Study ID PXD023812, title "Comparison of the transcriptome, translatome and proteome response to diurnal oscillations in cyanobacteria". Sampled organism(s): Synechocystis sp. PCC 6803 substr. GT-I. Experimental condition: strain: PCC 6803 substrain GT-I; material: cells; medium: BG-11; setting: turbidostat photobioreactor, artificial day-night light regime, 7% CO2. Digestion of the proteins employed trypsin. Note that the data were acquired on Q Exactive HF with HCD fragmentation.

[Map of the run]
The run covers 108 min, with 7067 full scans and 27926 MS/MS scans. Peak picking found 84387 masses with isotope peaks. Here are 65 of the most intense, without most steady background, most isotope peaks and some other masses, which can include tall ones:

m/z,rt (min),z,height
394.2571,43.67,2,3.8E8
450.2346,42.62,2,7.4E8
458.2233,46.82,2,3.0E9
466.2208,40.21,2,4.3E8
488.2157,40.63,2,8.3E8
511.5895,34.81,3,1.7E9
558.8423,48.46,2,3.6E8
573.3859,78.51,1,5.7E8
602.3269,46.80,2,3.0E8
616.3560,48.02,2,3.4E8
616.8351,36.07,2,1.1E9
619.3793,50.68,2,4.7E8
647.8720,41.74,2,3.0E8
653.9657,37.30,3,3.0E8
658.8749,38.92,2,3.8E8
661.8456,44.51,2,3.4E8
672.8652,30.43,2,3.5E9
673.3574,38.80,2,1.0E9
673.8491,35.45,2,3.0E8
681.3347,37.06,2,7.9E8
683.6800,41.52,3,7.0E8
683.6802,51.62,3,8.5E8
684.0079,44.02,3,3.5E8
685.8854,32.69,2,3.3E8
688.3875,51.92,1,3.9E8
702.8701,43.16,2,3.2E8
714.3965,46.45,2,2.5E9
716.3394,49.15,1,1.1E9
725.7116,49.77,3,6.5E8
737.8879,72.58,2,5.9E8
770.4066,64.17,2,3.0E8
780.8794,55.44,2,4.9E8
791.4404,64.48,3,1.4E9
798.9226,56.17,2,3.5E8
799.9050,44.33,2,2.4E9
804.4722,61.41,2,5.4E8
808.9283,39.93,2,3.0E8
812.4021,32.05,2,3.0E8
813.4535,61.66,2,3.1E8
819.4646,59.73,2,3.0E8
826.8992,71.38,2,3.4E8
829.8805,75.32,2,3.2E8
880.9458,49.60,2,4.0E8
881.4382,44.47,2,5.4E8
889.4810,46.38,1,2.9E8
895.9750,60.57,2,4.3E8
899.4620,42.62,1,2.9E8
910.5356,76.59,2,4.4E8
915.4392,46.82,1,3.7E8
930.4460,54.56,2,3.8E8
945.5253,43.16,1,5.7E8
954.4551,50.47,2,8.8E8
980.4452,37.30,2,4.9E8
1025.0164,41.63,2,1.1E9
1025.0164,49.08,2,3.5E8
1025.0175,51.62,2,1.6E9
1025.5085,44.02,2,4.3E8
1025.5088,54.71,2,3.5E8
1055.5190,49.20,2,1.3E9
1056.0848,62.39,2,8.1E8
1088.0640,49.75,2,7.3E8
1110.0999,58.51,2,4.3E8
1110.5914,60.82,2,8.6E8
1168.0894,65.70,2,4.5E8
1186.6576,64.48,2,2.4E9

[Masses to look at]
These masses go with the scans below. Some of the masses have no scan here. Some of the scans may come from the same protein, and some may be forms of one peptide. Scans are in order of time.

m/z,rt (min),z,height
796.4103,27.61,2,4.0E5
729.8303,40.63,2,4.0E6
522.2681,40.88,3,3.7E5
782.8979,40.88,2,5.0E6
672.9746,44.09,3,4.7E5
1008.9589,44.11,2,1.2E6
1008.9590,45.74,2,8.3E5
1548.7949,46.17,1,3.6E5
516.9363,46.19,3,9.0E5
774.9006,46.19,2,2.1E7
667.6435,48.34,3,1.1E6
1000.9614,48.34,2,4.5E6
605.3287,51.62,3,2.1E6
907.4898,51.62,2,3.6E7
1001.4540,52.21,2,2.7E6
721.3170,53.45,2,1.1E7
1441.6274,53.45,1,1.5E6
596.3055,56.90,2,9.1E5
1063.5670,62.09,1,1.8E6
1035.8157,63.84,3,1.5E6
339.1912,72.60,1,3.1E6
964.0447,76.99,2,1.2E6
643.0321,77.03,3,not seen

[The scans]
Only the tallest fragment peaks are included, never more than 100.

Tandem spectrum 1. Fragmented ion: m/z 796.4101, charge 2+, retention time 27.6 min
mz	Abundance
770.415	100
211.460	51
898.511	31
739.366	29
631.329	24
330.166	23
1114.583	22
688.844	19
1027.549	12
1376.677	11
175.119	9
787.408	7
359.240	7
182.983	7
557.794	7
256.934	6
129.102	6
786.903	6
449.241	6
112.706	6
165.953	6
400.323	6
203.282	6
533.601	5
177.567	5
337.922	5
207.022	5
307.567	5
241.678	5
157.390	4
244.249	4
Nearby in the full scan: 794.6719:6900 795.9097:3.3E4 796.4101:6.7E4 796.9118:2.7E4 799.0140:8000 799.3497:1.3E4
ID: ITDFSEKPQGEALR selected as M+1 - 0.99
Source protein: Glucose-1-phosphate adenylyltransferase (glgC, P52415)
Peak labels:
- y1, 175.119
- b3, 330.166
- y3, 359.240
- y10^2, 557.794
- y11^2, 631.329
- y12^2, 688.844
- y13^2, 739.366
- y7, 770.415
- p-18^2, 786.903
- p-18^2 M+1, 787.408
- y8, 898.511
- y9, 1027.549
- y10, 1114.583
- y12, 1376.677

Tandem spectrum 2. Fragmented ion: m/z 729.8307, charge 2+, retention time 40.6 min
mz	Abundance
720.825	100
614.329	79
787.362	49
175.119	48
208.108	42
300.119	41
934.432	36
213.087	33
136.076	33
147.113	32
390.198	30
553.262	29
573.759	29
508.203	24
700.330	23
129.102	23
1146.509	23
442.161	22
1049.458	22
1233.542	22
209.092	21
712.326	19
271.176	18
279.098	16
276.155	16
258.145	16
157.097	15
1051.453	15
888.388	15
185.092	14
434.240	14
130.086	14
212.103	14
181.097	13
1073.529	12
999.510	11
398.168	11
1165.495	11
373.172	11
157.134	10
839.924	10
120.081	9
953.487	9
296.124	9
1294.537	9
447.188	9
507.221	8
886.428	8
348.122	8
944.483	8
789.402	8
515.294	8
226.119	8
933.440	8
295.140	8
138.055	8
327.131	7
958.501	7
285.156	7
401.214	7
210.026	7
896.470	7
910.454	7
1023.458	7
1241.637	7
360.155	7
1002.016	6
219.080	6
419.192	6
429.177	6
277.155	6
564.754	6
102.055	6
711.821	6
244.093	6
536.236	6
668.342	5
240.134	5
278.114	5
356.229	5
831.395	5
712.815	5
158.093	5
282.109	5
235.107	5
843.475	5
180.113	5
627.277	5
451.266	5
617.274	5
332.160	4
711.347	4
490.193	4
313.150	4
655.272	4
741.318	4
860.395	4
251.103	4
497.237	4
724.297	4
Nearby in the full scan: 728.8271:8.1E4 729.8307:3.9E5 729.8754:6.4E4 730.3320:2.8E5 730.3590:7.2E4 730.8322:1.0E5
ID: QPSPDFSFYNEK - 0.99
Source protein: Glucose-1-phosphate adenylyltransferase (glgC, P52415)
Peak labels:
- Imm-E, 102.055
- Imm-F, 120.081
- y1-18, 129.102
- y1-17, 130.086
- Imm-Y, 136.076
- y1, 147.113
- internal-PS-28, 157.097
- internal-PS, 185.092
- b2-18, 208.108
- b2-17, 209.092
- internal-PD, 213.087
- b2, 226.119
- internal-FS, 235.107
- internal-NE, 244.093
- y2-18, 258.145
- y2, 276.155
- internal-YN, 278.114
- internal-SPD-18, 282.109
- a3, 285.156
- b3-18, 295.140
- b3-17, 296.124
- internal-SPD, 300.119
- b3, 313.150
- internal-PDF, 360.155
- y3-17, 373.172
- y3, 390.198
- internal-SFY, 398.168
- internal-SPDF, 447.188
- b5-18, 507.221
- b5-17, 508.203
- y4-17, 536.236
- y4, 553.262
- y9-18^2, 564.754
- y9^2, 573.759
- y10^2, 617.274
- b6-17, 655.272
- y5, 700.330
- p-18^2, 720.825
- b7-18, 741.318
- y6, 787.362
- b8-18, 888.388
- y7, 934.432
- y8, 1049.458
- b9-18, 1051.453
- y9, 1146.509
- b10-18, 1165.495
- y10, 1233.542
- b11-18, 1294.537

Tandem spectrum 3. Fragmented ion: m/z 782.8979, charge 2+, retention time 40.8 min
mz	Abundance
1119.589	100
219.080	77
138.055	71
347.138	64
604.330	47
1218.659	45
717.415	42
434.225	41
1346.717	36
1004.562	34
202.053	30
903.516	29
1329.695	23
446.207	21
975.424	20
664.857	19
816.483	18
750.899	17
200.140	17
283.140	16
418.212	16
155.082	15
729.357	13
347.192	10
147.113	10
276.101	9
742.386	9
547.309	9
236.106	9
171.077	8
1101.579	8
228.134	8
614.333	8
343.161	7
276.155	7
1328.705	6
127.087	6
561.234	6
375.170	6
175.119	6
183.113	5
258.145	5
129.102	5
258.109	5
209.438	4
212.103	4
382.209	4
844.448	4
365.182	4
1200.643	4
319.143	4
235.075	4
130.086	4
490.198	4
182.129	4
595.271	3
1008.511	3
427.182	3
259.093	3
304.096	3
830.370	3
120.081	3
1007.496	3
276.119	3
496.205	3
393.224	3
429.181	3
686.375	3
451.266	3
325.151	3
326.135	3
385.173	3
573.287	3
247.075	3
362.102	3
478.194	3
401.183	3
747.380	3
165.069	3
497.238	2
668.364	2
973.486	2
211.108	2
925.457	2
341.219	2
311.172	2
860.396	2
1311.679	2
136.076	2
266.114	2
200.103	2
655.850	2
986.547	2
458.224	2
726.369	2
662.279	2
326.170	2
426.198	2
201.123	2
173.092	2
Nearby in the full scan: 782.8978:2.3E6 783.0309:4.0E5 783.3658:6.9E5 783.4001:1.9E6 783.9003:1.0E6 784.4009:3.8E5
ID: AM(+15.99)QVDTSVLGLSAEK - 0.99
Source protein: Glucose-1-phosphate adenylyltransferase (glgC, P52415)
Peak labels:
- y1-18, 129.102
- y1-17, 130.086
- y1, 147.113
- b2-64, 155.082
- internal-LS-18, 183.113
- internal-QV-28, 200.140
- internal-LS, 201.123
- b2, 219.080
- internal-QV, 228.134
- y2-18, 258.145
- internal-M(+15.99)Q, 276.101
- y2, 276.155
- b3-64, 283.140
- a3, 319.143
- internal-QVD, 343.161
- b3, 347.138
- y3, 347.192
- internal-M(+15.99)QV, 375.170
- b4-64, 382.209
- a4, 418.212
- b4-17, 429.181
- y4, 434.225
- b4, 446.207
- internal-M(+15.99)QVD, 490.198
- b5-64, 497.238
- y5, 547.309
- b5, 561.234
- y6, 604.330
- b6, 662.279
- y13-18^2, 664.857
- y7, 717.415
- y14^2, 747.380
- p-64^2, 750.899
- y8, 816.483
- b8-18, 830.370
- y9, 903.516
- y10-18, 986.547
- y10, 1004.562
- y11-18, 1101.579
- y11, 1119.589
- y12-18, 1200.643
- y12, 1218.659
- y13-18, 1328.705
- y13-17, 1329.695
- y13, 1346.717

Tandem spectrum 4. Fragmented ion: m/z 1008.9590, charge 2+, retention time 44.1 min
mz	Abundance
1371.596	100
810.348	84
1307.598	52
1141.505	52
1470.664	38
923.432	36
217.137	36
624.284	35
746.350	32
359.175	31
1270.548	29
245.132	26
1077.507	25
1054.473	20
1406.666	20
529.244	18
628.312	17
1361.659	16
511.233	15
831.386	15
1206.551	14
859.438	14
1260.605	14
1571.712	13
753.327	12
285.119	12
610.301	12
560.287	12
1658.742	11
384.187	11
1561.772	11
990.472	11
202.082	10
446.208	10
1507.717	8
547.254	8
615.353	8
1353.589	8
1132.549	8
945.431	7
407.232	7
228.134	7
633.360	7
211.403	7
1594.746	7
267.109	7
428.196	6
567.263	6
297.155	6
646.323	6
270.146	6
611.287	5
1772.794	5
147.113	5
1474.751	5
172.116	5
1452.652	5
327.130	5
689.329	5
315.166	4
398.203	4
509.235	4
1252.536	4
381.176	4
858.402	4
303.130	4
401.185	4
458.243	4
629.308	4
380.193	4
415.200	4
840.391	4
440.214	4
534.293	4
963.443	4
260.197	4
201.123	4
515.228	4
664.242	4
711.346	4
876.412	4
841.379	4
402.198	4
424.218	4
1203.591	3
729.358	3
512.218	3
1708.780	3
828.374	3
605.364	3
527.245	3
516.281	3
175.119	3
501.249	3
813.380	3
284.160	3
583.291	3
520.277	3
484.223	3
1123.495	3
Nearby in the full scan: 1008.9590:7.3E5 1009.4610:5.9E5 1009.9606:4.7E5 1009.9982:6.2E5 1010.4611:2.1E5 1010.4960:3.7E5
ID: MLNSTVTESMIGEGC(+57.02)M(+15.99)IK - 0.99
Source protein: Glucose-1-phosphate adenylyltransferase (glgC, P52415)
Peak labels:
- y1, 147.113
- internal-TV, 201.123
- internal-NS, 202.082
- a2, 217.137
- internal-LN, 228.134
- b2, 245.132
- y2, 260.197
- internal-NST-18, 285.119
- internal-LNS-18, 297.155
- internal-NST, 303.130
- internal-LNS, 315.166
- b3, 359.175
- internal-NSTV, 402.198
- y3, 407.232
- b4-18, 428.196
- b4, 446.208
- b5-18, 529.244
- b5, 547.254
- y5-64, 560.287
- y4, 567.263
- y5, 624.284
- b6-18, 628.312
- b6, 646.323
- y6-64, 689.329
- b7-18, 729.358
- y7-64, 746.350
- y6, 753.327
- y7, 810.348
- b8-18, 858.402
- y8-64, 859.438
- b8, 876.412
- y8, 923.432
- b9-18, 945.431
- b9, 963.443
- y9-64, 990.472
- y9, 1054.473
- y10-64, 1077.507
- y10-18, 1123.495
- y10, 1141.505
- y11-64, 1206.551
- y11-18, 1252.536
- y11, 1270.548
- y12-64, 1307.598
- y12-18, 1353.589
- y12, 1371.596
- y13-64, 1406.666
- y13-18, 1452.652
- y13, 1470.664
- y14-64, 1507.717
- y14, 1571.712
- y15-64, 1594.746
- y15, 1658.742
- y16-64, 1708.780
- y16, 1772.794

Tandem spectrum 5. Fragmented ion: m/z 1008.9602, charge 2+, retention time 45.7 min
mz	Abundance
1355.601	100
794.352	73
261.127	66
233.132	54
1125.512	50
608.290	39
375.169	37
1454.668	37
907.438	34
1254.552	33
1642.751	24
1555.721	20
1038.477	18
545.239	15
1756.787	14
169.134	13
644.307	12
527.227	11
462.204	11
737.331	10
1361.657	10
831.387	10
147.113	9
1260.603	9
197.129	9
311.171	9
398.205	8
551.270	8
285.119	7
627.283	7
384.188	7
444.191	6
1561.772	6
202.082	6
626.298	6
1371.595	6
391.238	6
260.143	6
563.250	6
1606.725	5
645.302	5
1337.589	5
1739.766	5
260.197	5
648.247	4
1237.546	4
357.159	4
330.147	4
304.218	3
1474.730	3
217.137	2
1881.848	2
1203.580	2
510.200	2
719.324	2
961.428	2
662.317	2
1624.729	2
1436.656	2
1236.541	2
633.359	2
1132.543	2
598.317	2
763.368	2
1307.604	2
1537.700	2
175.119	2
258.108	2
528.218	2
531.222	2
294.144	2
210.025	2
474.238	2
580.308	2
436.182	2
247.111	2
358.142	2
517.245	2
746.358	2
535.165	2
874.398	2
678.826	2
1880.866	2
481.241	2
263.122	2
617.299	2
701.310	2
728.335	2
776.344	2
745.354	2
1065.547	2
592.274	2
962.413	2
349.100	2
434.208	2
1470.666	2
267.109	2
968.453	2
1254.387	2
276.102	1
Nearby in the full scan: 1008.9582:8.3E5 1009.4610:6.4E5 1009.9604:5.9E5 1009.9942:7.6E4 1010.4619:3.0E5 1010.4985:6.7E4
ID: M(+15.99)LNSTVTESMIGEGC(+57.02)MIK - 0.99
Source protein: Glucose-1-phosphate adenylyltransferase (glgC, P52415)
Peak labels:
- y1, 147.113
- b2-64, 197.129
- internal-NS, 202.082
- a2, 233.132
- y2, 260.197
- b2, 261.127
- b3-64, 311.171
- internal-GC(+57.02)M, 349.100
- b3-18, 357.159
- b3-17, 358.142
- b3, 375.169
- y3, 391.238
- b4-64, 398.205
- a4, 434.208
- b4-18, 444.191
- b4, 462.204
- b5-18, 545.239
- y4, 551.270
- b5, 563.250
- b6-64, 598.317
- y5, 608.290
- b6-18, 644.307
- b6, 662.317
- y6-18, 719.324
- y6, 737.331
- b7-18, 745.354
- b7, 763.368
- y7-18, 776.344
- y7, 794.352
- b8-18, 874.398
- y8, 907.438
- b9-18, 961.428
- b9-17, 962.413
- y9, 1038.477
- y10, 1125.512
- y11-18, 1236.541
- y11, 1254.552
- y12-18, 1337.589
- y12, 1355.601
- y13-18, 1436.656
- y13, 1454.668
- y14-18, 1537.700
- y14, 1555.721
- y15-18, 1624.729
- y15, 1642.751
- y16-17, 1739.766
- y16, 1756.787

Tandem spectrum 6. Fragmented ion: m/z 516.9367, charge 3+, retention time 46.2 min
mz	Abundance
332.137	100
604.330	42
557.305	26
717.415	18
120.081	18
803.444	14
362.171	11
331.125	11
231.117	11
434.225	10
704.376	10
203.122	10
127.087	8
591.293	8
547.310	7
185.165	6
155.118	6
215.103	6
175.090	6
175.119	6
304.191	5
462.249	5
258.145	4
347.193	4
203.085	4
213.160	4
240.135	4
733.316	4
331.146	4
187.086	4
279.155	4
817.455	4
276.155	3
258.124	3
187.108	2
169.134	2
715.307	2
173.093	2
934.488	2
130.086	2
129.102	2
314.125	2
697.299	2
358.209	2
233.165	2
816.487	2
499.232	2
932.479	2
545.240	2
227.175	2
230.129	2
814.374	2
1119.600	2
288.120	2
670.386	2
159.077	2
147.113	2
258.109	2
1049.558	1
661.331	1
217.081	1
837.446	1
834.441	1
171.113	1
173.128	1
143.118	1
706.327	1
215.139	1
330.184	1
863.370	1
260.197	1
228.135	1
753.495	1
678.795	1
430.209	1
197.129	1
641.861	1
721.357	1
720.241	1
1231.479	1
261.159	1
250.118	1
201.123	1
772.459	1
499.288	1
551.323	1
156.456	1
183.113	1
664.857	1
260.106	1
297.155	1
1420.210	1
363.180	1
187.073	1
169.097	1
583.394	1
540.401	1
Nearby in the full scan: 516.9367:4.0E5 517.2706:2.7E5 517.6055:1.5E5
Against scan 3, the neutral mass is about 15.99 Da lighter. Recurring here: that scan's y2, y3, y4, y5, y6, y7, y8 and y11. Shifted by that mass: that scan's b2 to 203.085, b3 to 331.146, b4 to 430.209, b5 to 545.240.
ID: AMQVDTSVLGLSAEK - 0.99
Source protein: Glucose-1-phosphate adenylyltransferase (glgC, P52415)
Peak labels:
- y1-18, 129.102
- y1-17, 130.086
- y1, 147.113
- a2, 175.090
- b2, 203.085
- y2-18, 258.145
- y2, 276.155
- internal-SAE, 288.120
- b3, 331.146
- y3, 347.193
- b4, 430.209
- y4, 434.225
- b5, 545.240
- y5, 547.310
- y6, 604.330
- y13-18^2, 664.857
- b7-18, 715.307
- y7, 717.415
- b7, 733.316
- b8-18, 814.374
- y8, 816.487
- y11, 1119.600

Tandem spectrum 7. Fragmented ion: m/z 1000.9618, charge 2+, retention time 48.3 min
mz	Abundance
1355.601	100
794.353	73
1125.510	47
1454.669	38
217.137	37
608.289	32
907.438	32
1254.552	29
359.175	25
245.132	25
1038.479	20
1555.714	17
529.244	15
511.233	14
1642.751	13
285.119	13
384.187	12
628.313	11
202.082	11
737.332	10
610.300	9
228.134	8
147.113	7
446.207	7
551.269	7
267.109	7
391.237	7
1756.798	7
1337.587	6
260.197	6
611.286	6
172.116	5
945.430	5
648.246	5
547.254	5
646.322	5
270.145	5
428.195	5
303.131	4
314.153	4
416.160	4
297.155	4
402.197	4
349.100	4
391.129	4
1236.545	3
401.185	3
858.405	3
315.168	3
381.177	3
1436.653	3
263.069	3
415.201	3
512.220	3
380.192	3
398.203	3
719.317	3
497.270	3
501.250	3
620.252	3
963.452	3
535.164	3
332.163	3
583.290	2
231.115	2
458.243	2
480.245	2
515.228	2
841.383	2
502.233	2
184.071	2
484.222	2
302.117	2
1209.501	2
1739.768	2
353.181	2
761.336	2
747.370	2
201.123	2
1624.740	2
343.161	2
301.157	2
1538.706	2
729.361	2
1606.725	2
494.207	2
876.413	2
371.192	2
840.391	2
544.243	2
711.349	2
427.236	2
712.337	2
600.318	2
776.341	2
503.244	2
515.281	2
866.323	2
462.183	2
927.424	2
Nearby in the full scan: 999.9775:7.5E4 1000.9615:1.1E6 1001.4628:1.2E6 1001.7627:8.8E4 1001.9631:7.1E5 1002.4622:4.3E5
Compared with scan 4, this peptide measures about 15.99 Da lighter. Recurring here: scan 4's b3, b4, b5, b6, b8, b9, y1 and y2. Shifted by that mass: scan 4's y3 to 391.237, y4 to 551.269, y5 to 608.289, y6 to 737.332, y7 to 794.353.
ID: MLNSTVTESMIGEGC(+57.02)MIK - 0.99
Source protein: Glucose-1-phosphate adenylyltransferase (glgC, P52415)
Peak labels:
- y1, 147.113
- internal-NS-18, 184.071
- internal-TV, 201.123
- internal-NS, 202.082
- a2, 217.137
- internal-LN, 228.134
- b2, 245.132
- y2, 260.197
- internal-NST-18, 285.119
- internal-LNS-18, 297.155
- internal-NST, 303.131
- internal-SMI-18, 314.153
- internal-LNS, 315.168
- internal-SMI, 332.163
- internal-GC(+57.02)M, 349.100
- b3, 359.175
- y3, 391.237
- internal-NSTV, 402.197
- b4-18, 428.195
- b4, 446.207
- internal-GC(+57.02)MI, 462.183
- y9-17^2, 511.233
- b5-18, 529.244
- b5, 547.254
- y4, 551.269
- y5, 608.289
- b6-18, 628.313
- b6, 646.322
- y6-18, 719.317
- b7-18, 729.361
- y6, 737.332
- b7, 747.370
- y7-18, 776.341
- y7, 794.353
- b8-18, 858.405
- b8, 876.413
- y8, 907.438
- b9-18, 945.430
- b9, 963.452
- y9, 1038.479
- y10, 1125.510
- y11-18, 1236.545
- y11, 1254.552
- y12-18, 1337.587
- y12, 1355.601
- y13-18, 1436.653
- y13, 1454.669
- y14, 1555.714
- y15-18, 1624.740
- y15, 1642.751
- y16-17, 1739.768
- y16, 1756.798

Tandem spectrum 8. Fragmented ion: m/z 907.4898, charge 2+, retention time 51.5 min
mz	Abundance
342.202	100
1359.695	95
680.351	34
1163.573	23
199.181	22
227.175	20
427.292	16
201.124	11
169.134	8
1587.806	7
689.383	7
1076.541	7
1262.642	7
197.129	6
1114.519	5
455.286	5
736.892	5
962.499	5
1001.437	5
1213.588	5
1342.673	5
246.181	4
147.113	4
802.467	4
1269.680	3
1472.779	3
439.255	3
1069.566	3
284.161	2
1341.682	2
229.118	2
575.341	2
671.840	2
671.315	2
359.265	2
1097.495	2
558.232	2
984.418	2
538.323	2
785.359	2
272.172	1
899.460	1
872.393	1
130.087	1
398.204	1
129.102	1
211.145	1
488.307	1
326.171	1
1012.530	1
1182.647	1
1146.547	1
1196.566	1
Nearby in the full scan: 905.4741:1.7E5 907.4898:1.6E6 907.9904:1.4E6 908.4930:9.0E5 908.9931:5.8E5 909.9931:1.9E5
ID: LIDIPVSNC(+57.02)INSEIVK - 0.99
Source protein: Glucose-1-phosphate adenylyltransferase (glgC, P52415)
Peak labels:
- y1-18, 129.102
- y1-17, 130.087
- y1, 147.113
- internal-PV-28, 169.134
- internal-PV, 197.129
- a2, 199.181
- internal-ID-28, 201.124
- internal-IP, 211.145
- b2, 227.175
- internal-ID, 229.118
- y2, 246.181
- internal-PVS, 284.161
- internal-DIP, 326.171
- b3, 342.202
- y3, 359.265
- internal-PVSN, 398.204
- a4, 427.292
- internal-IDIP, 439.255
- b4, 455.286
- y4, 488.307
- internal-PVSNC(+57.02), 558.232
- y5, 575.341
- internal-PVSNC(+57.02)I, 671.315
- y12-17^2, 671.840
- y12^2, 680.351
- y6, 689.383
- y13^2, 736.892
- y7, 802.467
- y8, 962.499
- y9, 1076.541
- y10-17, 1146.547
- y10, 1163.573
- y11, 1262.642
- y12-18, 1341.682
- y12-17, 1342.673
- y12, 1359.695
- y13, 1472.779
- y14, 1587.806

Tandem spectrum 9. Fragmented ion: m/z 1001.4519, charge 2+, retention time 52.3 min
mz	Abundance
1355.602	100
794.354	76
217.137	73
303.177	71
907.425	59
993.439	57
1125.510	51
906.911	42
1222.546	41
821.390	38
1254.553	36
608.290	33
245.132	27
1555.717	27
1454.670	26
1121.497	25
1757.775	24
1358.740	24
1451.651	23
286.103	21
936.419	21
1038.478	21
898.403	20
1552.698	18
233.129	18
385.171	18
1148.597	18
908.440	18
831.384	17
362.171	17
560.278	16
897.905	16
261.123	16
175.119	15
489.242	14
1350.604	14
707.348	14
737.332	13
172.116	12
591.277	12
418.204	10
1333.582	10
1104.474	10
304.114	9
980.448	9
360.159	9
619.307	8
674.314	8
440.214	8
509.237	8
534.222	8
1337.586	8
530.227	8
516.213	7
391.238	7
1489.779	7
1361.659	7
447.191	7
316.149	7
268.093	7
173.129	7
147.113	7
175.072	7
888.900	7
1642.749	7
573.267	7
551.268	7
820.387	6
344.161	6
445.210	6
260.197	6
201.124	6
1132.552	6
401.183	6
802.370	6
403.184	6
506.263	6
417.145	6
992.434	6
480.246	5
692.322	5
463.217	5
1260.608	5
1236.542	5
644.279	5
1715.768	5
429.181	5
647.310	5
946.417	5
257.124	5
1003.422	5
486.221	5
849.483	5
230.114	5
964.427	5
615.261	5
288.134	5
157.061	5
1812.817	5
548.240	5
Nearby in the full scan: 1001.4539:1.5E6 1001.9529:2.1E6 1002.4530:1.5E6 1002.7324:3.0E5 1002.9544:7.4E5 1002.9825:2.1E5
Relative to scan 7, the neutral mass is about 0.98 Da heavier. The peaks in common include scan 7's y7, y9, y10, y11, y12, y13, y14 and y15. Moved by the same mass: that scan's b3 to 360.159, b4 to 447.191, b5 to 548.240, b6 to 647.310, b9 to 964.427.
ID: MLN(+0.98)STVTESMIGEGC(+57.02)MIK - 0.99
Source protein: Glucose-1-phosphate adenylyltransferase (glgC, P52415)
Peak labels:
- y1, 147.113
- internal-TV-28, 173.129
- internal-TV, 201.124
- a2, 217.137
- b2, 245.132
- y2, 260.197
- internal-N(+0.98)ST-18, 286.103
- internal-N(+0.98)ST, 304.114
- internal-LN(+0.98)S, 316.149
- b3, 360.159
- y3, 391.238
- internal-N(+0.98)STV, 403.184
- b4-18, 429.181
- b4, 447.191
- b5-18, 530.227
- b5, 548.240
- y4, 551.268
- y5, 608.290
- a6, 619.307
- b6, 647.310
- y6, 737.332
- y7, 794.354
- b9-18, 946.417
- b9, 964.427
- y9, 1038.478
- y10, 1125.510
- y11-18, 1236.542
- y11, 1254.553
- y12-18, 1337.586
- y12, 1355.602
- b14, 1451.651
- y13, 1454.670
- y14, 1555.717
- y15, 1642.749
- y16, 1757.775

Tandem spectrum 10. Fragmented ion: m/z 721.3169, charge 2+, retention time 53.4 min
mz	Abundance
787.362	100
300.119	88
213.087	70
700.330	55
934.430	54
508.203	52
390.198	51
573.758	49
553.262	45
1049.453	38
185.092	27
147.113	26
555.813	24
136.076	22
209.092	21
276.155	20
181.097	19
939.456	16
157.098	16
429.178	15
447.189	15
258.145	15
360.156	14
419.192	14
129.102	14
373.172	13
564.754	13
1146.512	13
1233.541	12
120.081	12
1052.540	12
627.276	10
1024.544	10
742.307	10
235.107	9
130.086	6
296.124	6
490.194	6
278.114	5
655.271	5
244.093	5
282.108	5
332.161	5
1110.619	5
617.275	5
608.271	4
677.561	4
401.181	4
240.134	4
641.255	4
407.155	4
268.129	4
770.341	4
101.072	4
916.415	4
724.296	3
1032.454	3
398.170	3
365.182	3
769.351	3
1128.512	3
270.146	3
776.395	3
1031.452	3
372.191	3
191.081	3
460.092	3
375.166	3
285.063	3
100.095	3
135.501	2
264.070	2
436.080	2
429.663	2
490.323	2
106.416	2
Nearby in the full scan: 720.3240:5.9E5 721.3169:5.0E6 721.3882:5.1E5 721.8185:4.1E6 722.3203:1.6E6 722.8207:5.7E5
Relative to scan 2, the neutral mass is about 17.03 Da lighter. The peaks in common include scan 2's y5, y6, y7, y8, y9, y9^2, y10 and y10^2. Shifted by that mass: scan 2's b2 to 209.092, b3 to 296.124.
ID: (-17.03)-QPSPDFSFYNEK - 0.99
Source protein: Glucose-1-phosphate adenylyltransferase (glgC, P52415)
Peak labels:
- Imm-Q, 101.072
- Imm-F, 120.081
- y1-18, 129.102
- y1-17, 130.086
- Imm-Y, 136.076
- y1, 147.113
- internal-PS-28, 157.098
- a2, 181.097
- internal-PS, 185.092
- b2-18, 191.081
- b2, 209.092
- internal-PD, 213.087
- internal-FS, 235.107
- internal-NE, 244.093
- y2-18, 258.145
- a3, 268.129
- y2, 276.155
- b3-18, 278.114
- internal-SPD-18, 282.108
- b3, 296.124
- internal-SPD, 300.119
- internal-PDF, 360.156
- y3-18, 372.191
- y3-17, 373.172
- b4-18, 375.166
- y3, 390.198
- internal-SFY, 398.170
- internal-YNE, 407.155
- internal-SPDF, 447.189
- b5-18, 490.194
- b5, 508.203
- y4, 553.262
- y9-18^2, 564.754
- y9^2, 573.758
- y10-18^2, 608.271
- y10^2, 617.275
- a6, 627.276
- b6, 655.271
- y5, 700.330
- b7-18, 724.296
- b7, 742.307
- y6-18, 769.351
- y6-17, 770.341
- y6, 787.362
- y7-18, 916.415
- y7, 934.430
- y8-18, 1031.452
- y8-18 M+1, 1032.454
- y8, 1049.453
- y9, 1146.512
- y10, 1233.541

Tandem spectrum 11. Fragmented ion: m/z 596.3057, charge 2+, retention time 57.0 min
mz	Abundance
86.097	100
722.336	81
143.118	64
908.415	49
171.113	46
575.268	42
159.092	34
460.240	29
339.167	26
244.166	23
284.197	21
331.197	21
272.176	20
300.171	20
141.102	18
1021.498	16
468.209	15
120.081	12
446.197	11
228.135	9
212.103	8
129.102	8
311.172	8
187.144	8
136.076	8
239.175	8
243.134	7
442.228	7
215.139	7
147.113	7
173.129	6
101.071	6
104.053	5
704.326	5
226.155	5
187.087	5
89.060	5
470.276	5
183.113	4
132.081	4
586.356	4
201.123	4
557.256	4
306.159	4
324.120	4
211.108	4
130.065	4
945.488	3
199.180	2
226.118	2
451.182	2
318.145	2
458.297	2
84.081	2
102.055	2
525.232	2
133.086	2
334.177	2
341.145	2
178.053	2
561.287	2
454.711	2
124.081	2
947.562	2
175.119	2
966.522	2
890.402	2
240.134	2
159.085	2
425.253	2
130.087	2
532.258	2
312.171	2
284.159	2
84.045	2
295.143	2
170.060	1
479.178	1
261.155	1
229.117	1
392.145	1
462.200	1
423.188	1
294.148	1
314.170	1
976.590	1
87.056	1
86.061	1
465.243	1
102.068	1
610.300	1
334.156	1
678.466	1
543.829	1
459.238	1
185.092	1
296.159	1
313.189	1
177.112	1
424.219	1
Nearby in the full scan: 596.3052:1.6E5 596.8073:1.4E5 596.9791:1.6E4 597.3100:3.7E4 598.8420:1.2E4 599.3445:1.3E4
ID: GILWFN(+0.98)ESPK - 0.99
Source protein: 47 kD protein (slr0609, P74756)
Peak labels:
- Imm-E-18, 84.045
- Imm-K-17, 84.081
- Imm-L/I, 86.097
- Imm-E, 102.055
- Imm-F, 120.081
- y1-18, 129.102
- y1-17, 130.087
- a2, 143.118
- y1, 147.113
- Imm-W, 159.092
- b2, 171.113
- internal-SP, 185.092
- y2-18, 226.155
- y2, 244.166
- internal-LW-28, 272.176
- b3, 284.197
- internal-LW, 300.171
- internal-WF-28, 306.159
- y3-18, 313.189
- y3-17, 314.170
- y3, 331.197
- internal-WF, 334.156
- internal-FN(+0.98)E, 392.145
- y4-18, 442.228
- y7-17^2, 446.197
- y7^2, 454.711
- y4, 460.240
- b4, 470.276
- internal-FN(+0.98)ES, 479.178
- y5-18, 557.256
- y5, 575.268
- y6-18, 704.326
- y6, 722.336
- y7-18, 890.402
- y7, 908.415
- y8, 1021.498

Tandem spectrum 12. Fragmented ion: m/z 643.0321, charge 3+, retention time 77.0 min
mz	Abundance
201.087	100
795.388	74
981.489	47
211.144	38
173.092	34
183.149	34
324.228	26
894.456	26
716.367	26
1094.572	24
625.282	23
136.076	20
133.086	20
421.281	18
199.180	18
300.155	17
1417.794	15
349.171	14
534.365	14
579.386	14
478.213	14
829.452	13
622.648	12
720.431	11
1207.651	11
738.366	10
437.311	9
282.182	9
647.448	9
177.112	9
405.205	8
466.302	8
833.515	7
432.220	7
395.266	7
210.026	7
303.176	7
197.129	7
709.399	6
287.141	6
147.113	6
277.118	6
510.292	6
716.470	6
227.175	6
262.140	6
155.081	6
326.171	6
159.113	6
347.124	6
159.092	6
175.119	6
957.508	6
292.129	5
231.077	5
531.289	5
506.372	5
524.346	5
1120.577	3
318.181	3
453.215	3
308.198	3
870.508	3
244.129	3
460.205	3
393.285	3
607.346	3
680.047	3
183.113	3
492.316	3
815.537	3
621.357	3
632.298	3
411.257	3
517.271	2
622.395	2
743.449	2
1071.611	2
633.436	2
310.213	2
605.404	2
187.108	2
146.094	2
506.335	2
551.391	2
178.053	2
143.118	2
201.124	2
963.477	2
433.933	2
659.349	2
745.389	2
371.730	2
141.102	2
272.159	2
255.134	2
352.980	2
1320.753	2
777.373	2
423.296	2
ID: AEVPLPLILSVGLFESDK - 0.99
Source protein: 47 kD protein (slr0609, P74756)
Peak labels:
- y1, 147.113
- internal-SV-28, 159.113
- a2, 173.092
- internal-LS-18, 183.113
- internal-PL-28, 183.149
- internal-SV, 187.108
- internal-VP, 197.129
- internal-LI-28, 199.180
- b2, 201.087
- internal-LS, 201.124
- internal-PL, 211.144
- internal-LI, 227.175
- y2-18, 244.129
- y2, 262.140
- a3, 272.159
- internal-FE, 277.118
- b3, 300.155
- internal-PLP, 308.198
- internal-VPL, 310.213
- internal-GLF, 318.181
- internal-LPL, 324.228
- internal-EVP, 326.171
- y3, 349.171
- internal-PLPL, 421.281
- internal-LPLI, 437.311
- y4-18, 460.205
- y4, 478.213
- b5, 510.292
- internal-PLILS, 524.346
- internal-PLPLI, 534.365
- b6, 607.346
- y5, 625.282
- internal-PLPLIL, 647.448
- y13^2, 709.399
- b7, 720.431
- y6, 738.366
- y7-18, 777.373
- y7, 795.388
- b8, 833.515
- y8, 894.456
- y9-18, 963.477
- y9, 981.489
- y10, 1094.572
- y11, 1207.651
- y12, 1320.753
- y13, 1417.794

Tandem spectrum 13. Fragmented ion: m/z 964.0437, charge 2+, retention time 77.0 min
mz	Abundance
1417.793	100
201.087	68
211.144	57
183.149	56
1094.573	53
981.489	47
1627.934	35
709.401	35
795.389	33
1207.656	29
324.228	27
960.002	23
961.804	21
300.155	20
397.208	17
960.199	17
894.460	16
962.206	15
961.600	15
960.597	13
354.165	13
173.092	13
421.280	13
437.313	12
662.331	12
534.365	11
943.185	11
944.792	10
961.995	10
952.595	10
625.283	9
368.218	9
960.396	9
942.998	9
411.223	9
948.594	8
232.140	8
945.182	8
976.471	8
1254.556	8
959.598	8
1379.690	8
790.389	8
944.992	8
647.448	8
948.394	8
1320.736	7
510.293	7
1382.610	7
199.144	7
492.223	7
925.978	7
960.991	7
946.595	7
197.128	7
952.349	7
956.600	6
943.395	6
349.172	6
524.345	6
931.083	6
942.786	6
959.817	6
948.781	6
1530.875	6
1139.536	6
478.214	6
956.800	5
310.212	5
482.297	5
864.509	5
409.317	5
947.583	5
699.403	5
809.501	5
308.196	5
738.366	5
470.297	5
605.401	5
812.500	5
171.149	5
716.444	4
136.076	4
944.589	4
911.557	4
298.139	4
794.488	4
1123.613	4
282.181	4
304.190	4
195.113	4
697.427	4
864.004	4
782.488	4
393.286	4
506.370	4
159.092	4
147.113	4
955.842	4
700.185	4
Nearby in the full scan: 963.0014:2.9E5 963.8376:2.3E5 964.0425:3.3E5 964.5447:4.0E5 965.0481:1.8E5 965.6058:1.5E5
The same neutral mass as scan 12, in a different charge state and at about the same time. Recurring here: scan 12's y7, y8, y9, y10, y11, y12, y13 and y13^2.
ID: AEVPLPLILSVGLFESDK - 0.99
Source protein: 47 kD protein (slr0609, P74756)
Peak labels:
- y1, 147.113
- a2, 173.092
- internal-PL-28, 183.149
- internal-VP, 197.128
- b2, 201.087
- internal-PL, 211.144
- b3, 300.155
- internal-PLP, 308.196
- internal-VPL, 310.212
- internal-LPL, 324.228
- y3, 349.172
- b4, 397.208
- internal-PLPL, 421.280
- internal-LPLI, 437.313
- y4, 478.214
- a5, 482.297
- b5, 510.293
- internal-PLILS, 524.345
- internal-PLPLI, 534.365
- y5, 625.283
- internal-PLPLIL, 647.448
- y13^2, 709.401
- y6, 738.366
- y7, 795.389
- y16^2, 864.004
- y16^2 M+1, 864.509
- y8, 894.460
- b9, 946.595
- y9, 981.489
- y10, 1094.573
- y11, 1207.656
- y12, 1320.736
- y13, 1417.793
- y14, 1530.875
- y15, 1627.934
Probable co-eluting peptide: VVVTGLGAITPIGNTLQDYWQGLMEGR [z=3] - b2 199.144, y2 232.140, y4 492.223, y6 662.331, b8 697.427, y7 790.389, b10 911.557, y8 976.471, y9 1139.536, y10 1254.556, y11 1382.610

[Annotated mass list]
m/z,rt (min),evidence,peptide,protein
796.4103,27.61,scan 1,ITDFSEKPQGEALR selected as M+1,glgC
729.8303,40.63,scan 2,QPSPDFSFYNEK,glgC
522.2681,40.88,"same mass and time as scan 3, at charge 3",AM(+15.99)QVDTSVLGLSAEK,glgC
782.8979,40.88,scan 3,AM(+15.99)QVDTSVLGLSAEK,glgC
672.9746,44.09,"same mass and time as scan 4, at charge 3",MLNSTVTESMIGEGC(+57.02)M(+15.99)IK,glgC
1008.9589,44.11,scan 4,MLNSTVTESMIGEGC(+57.02)M(+15.99)IK,glgC
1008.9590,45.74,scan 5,M(+15.99)LNSTVTESMIGEGC(+57.02)MIK,glgC
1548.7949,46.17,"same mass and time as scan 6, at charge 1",AMQVDTSVLGLSAEK,glgC
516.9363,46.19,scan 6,AMQVDTSVLGLSAEK,glgC
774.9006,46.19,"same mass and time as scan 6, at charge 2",AMQVDTSVLGLSAEK,glgC
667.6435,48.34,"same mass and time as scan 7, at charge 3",MLNSTVTESMIGEGC(+57.02)MIK,glgC
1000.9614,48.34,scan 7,MLNSTVTESMIGEGC(+57.02)MIK,glgC
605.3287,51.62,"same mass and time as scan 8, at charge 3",LIDIPVSNC(+57.02)INSEIVK,glgC
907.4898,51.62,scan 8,LIDIPVSNC(+57.02)INSEIVK,glgC
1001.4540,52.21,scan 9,MLN(+0.98)STVTESMIGEGC(+57.02)MIK,glgC
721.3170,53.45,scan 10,(-17.03)-QPSPDFSFYNEK,glgC
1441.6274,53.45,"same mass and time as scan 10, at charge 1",(-17.03)-QPSPDFSFYNEK,glgC
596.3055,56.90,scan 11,GILWFN(+0.98)ESPK,47 kD protein (P74756)
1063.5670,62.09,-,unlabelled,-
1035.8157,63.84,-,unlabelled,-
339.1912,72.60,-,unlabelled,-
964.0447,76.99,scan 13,AEVPLPLILSVGLFESDK,47 kD protein (P74756)
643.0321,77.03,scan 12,AEVPLPLILSVGLFESDK,47 kD protein (P74756)

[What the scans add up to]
- Scans 1, 2, 3, 4, 5, 6, 7, 8, 9 and 10: 5 peptides of Glucose-1-phosphate adenylyltransferase (glgC, P52415). These scans cover residues 47-62, 182-210, 285-296 and 311-328 of its 439 residues.
- Scans 11, 12 and 13: 2 peptides of 47 kD protein (slr0609, P74756). These scans cover residues 202-219 and 314-323 of its 383 residues.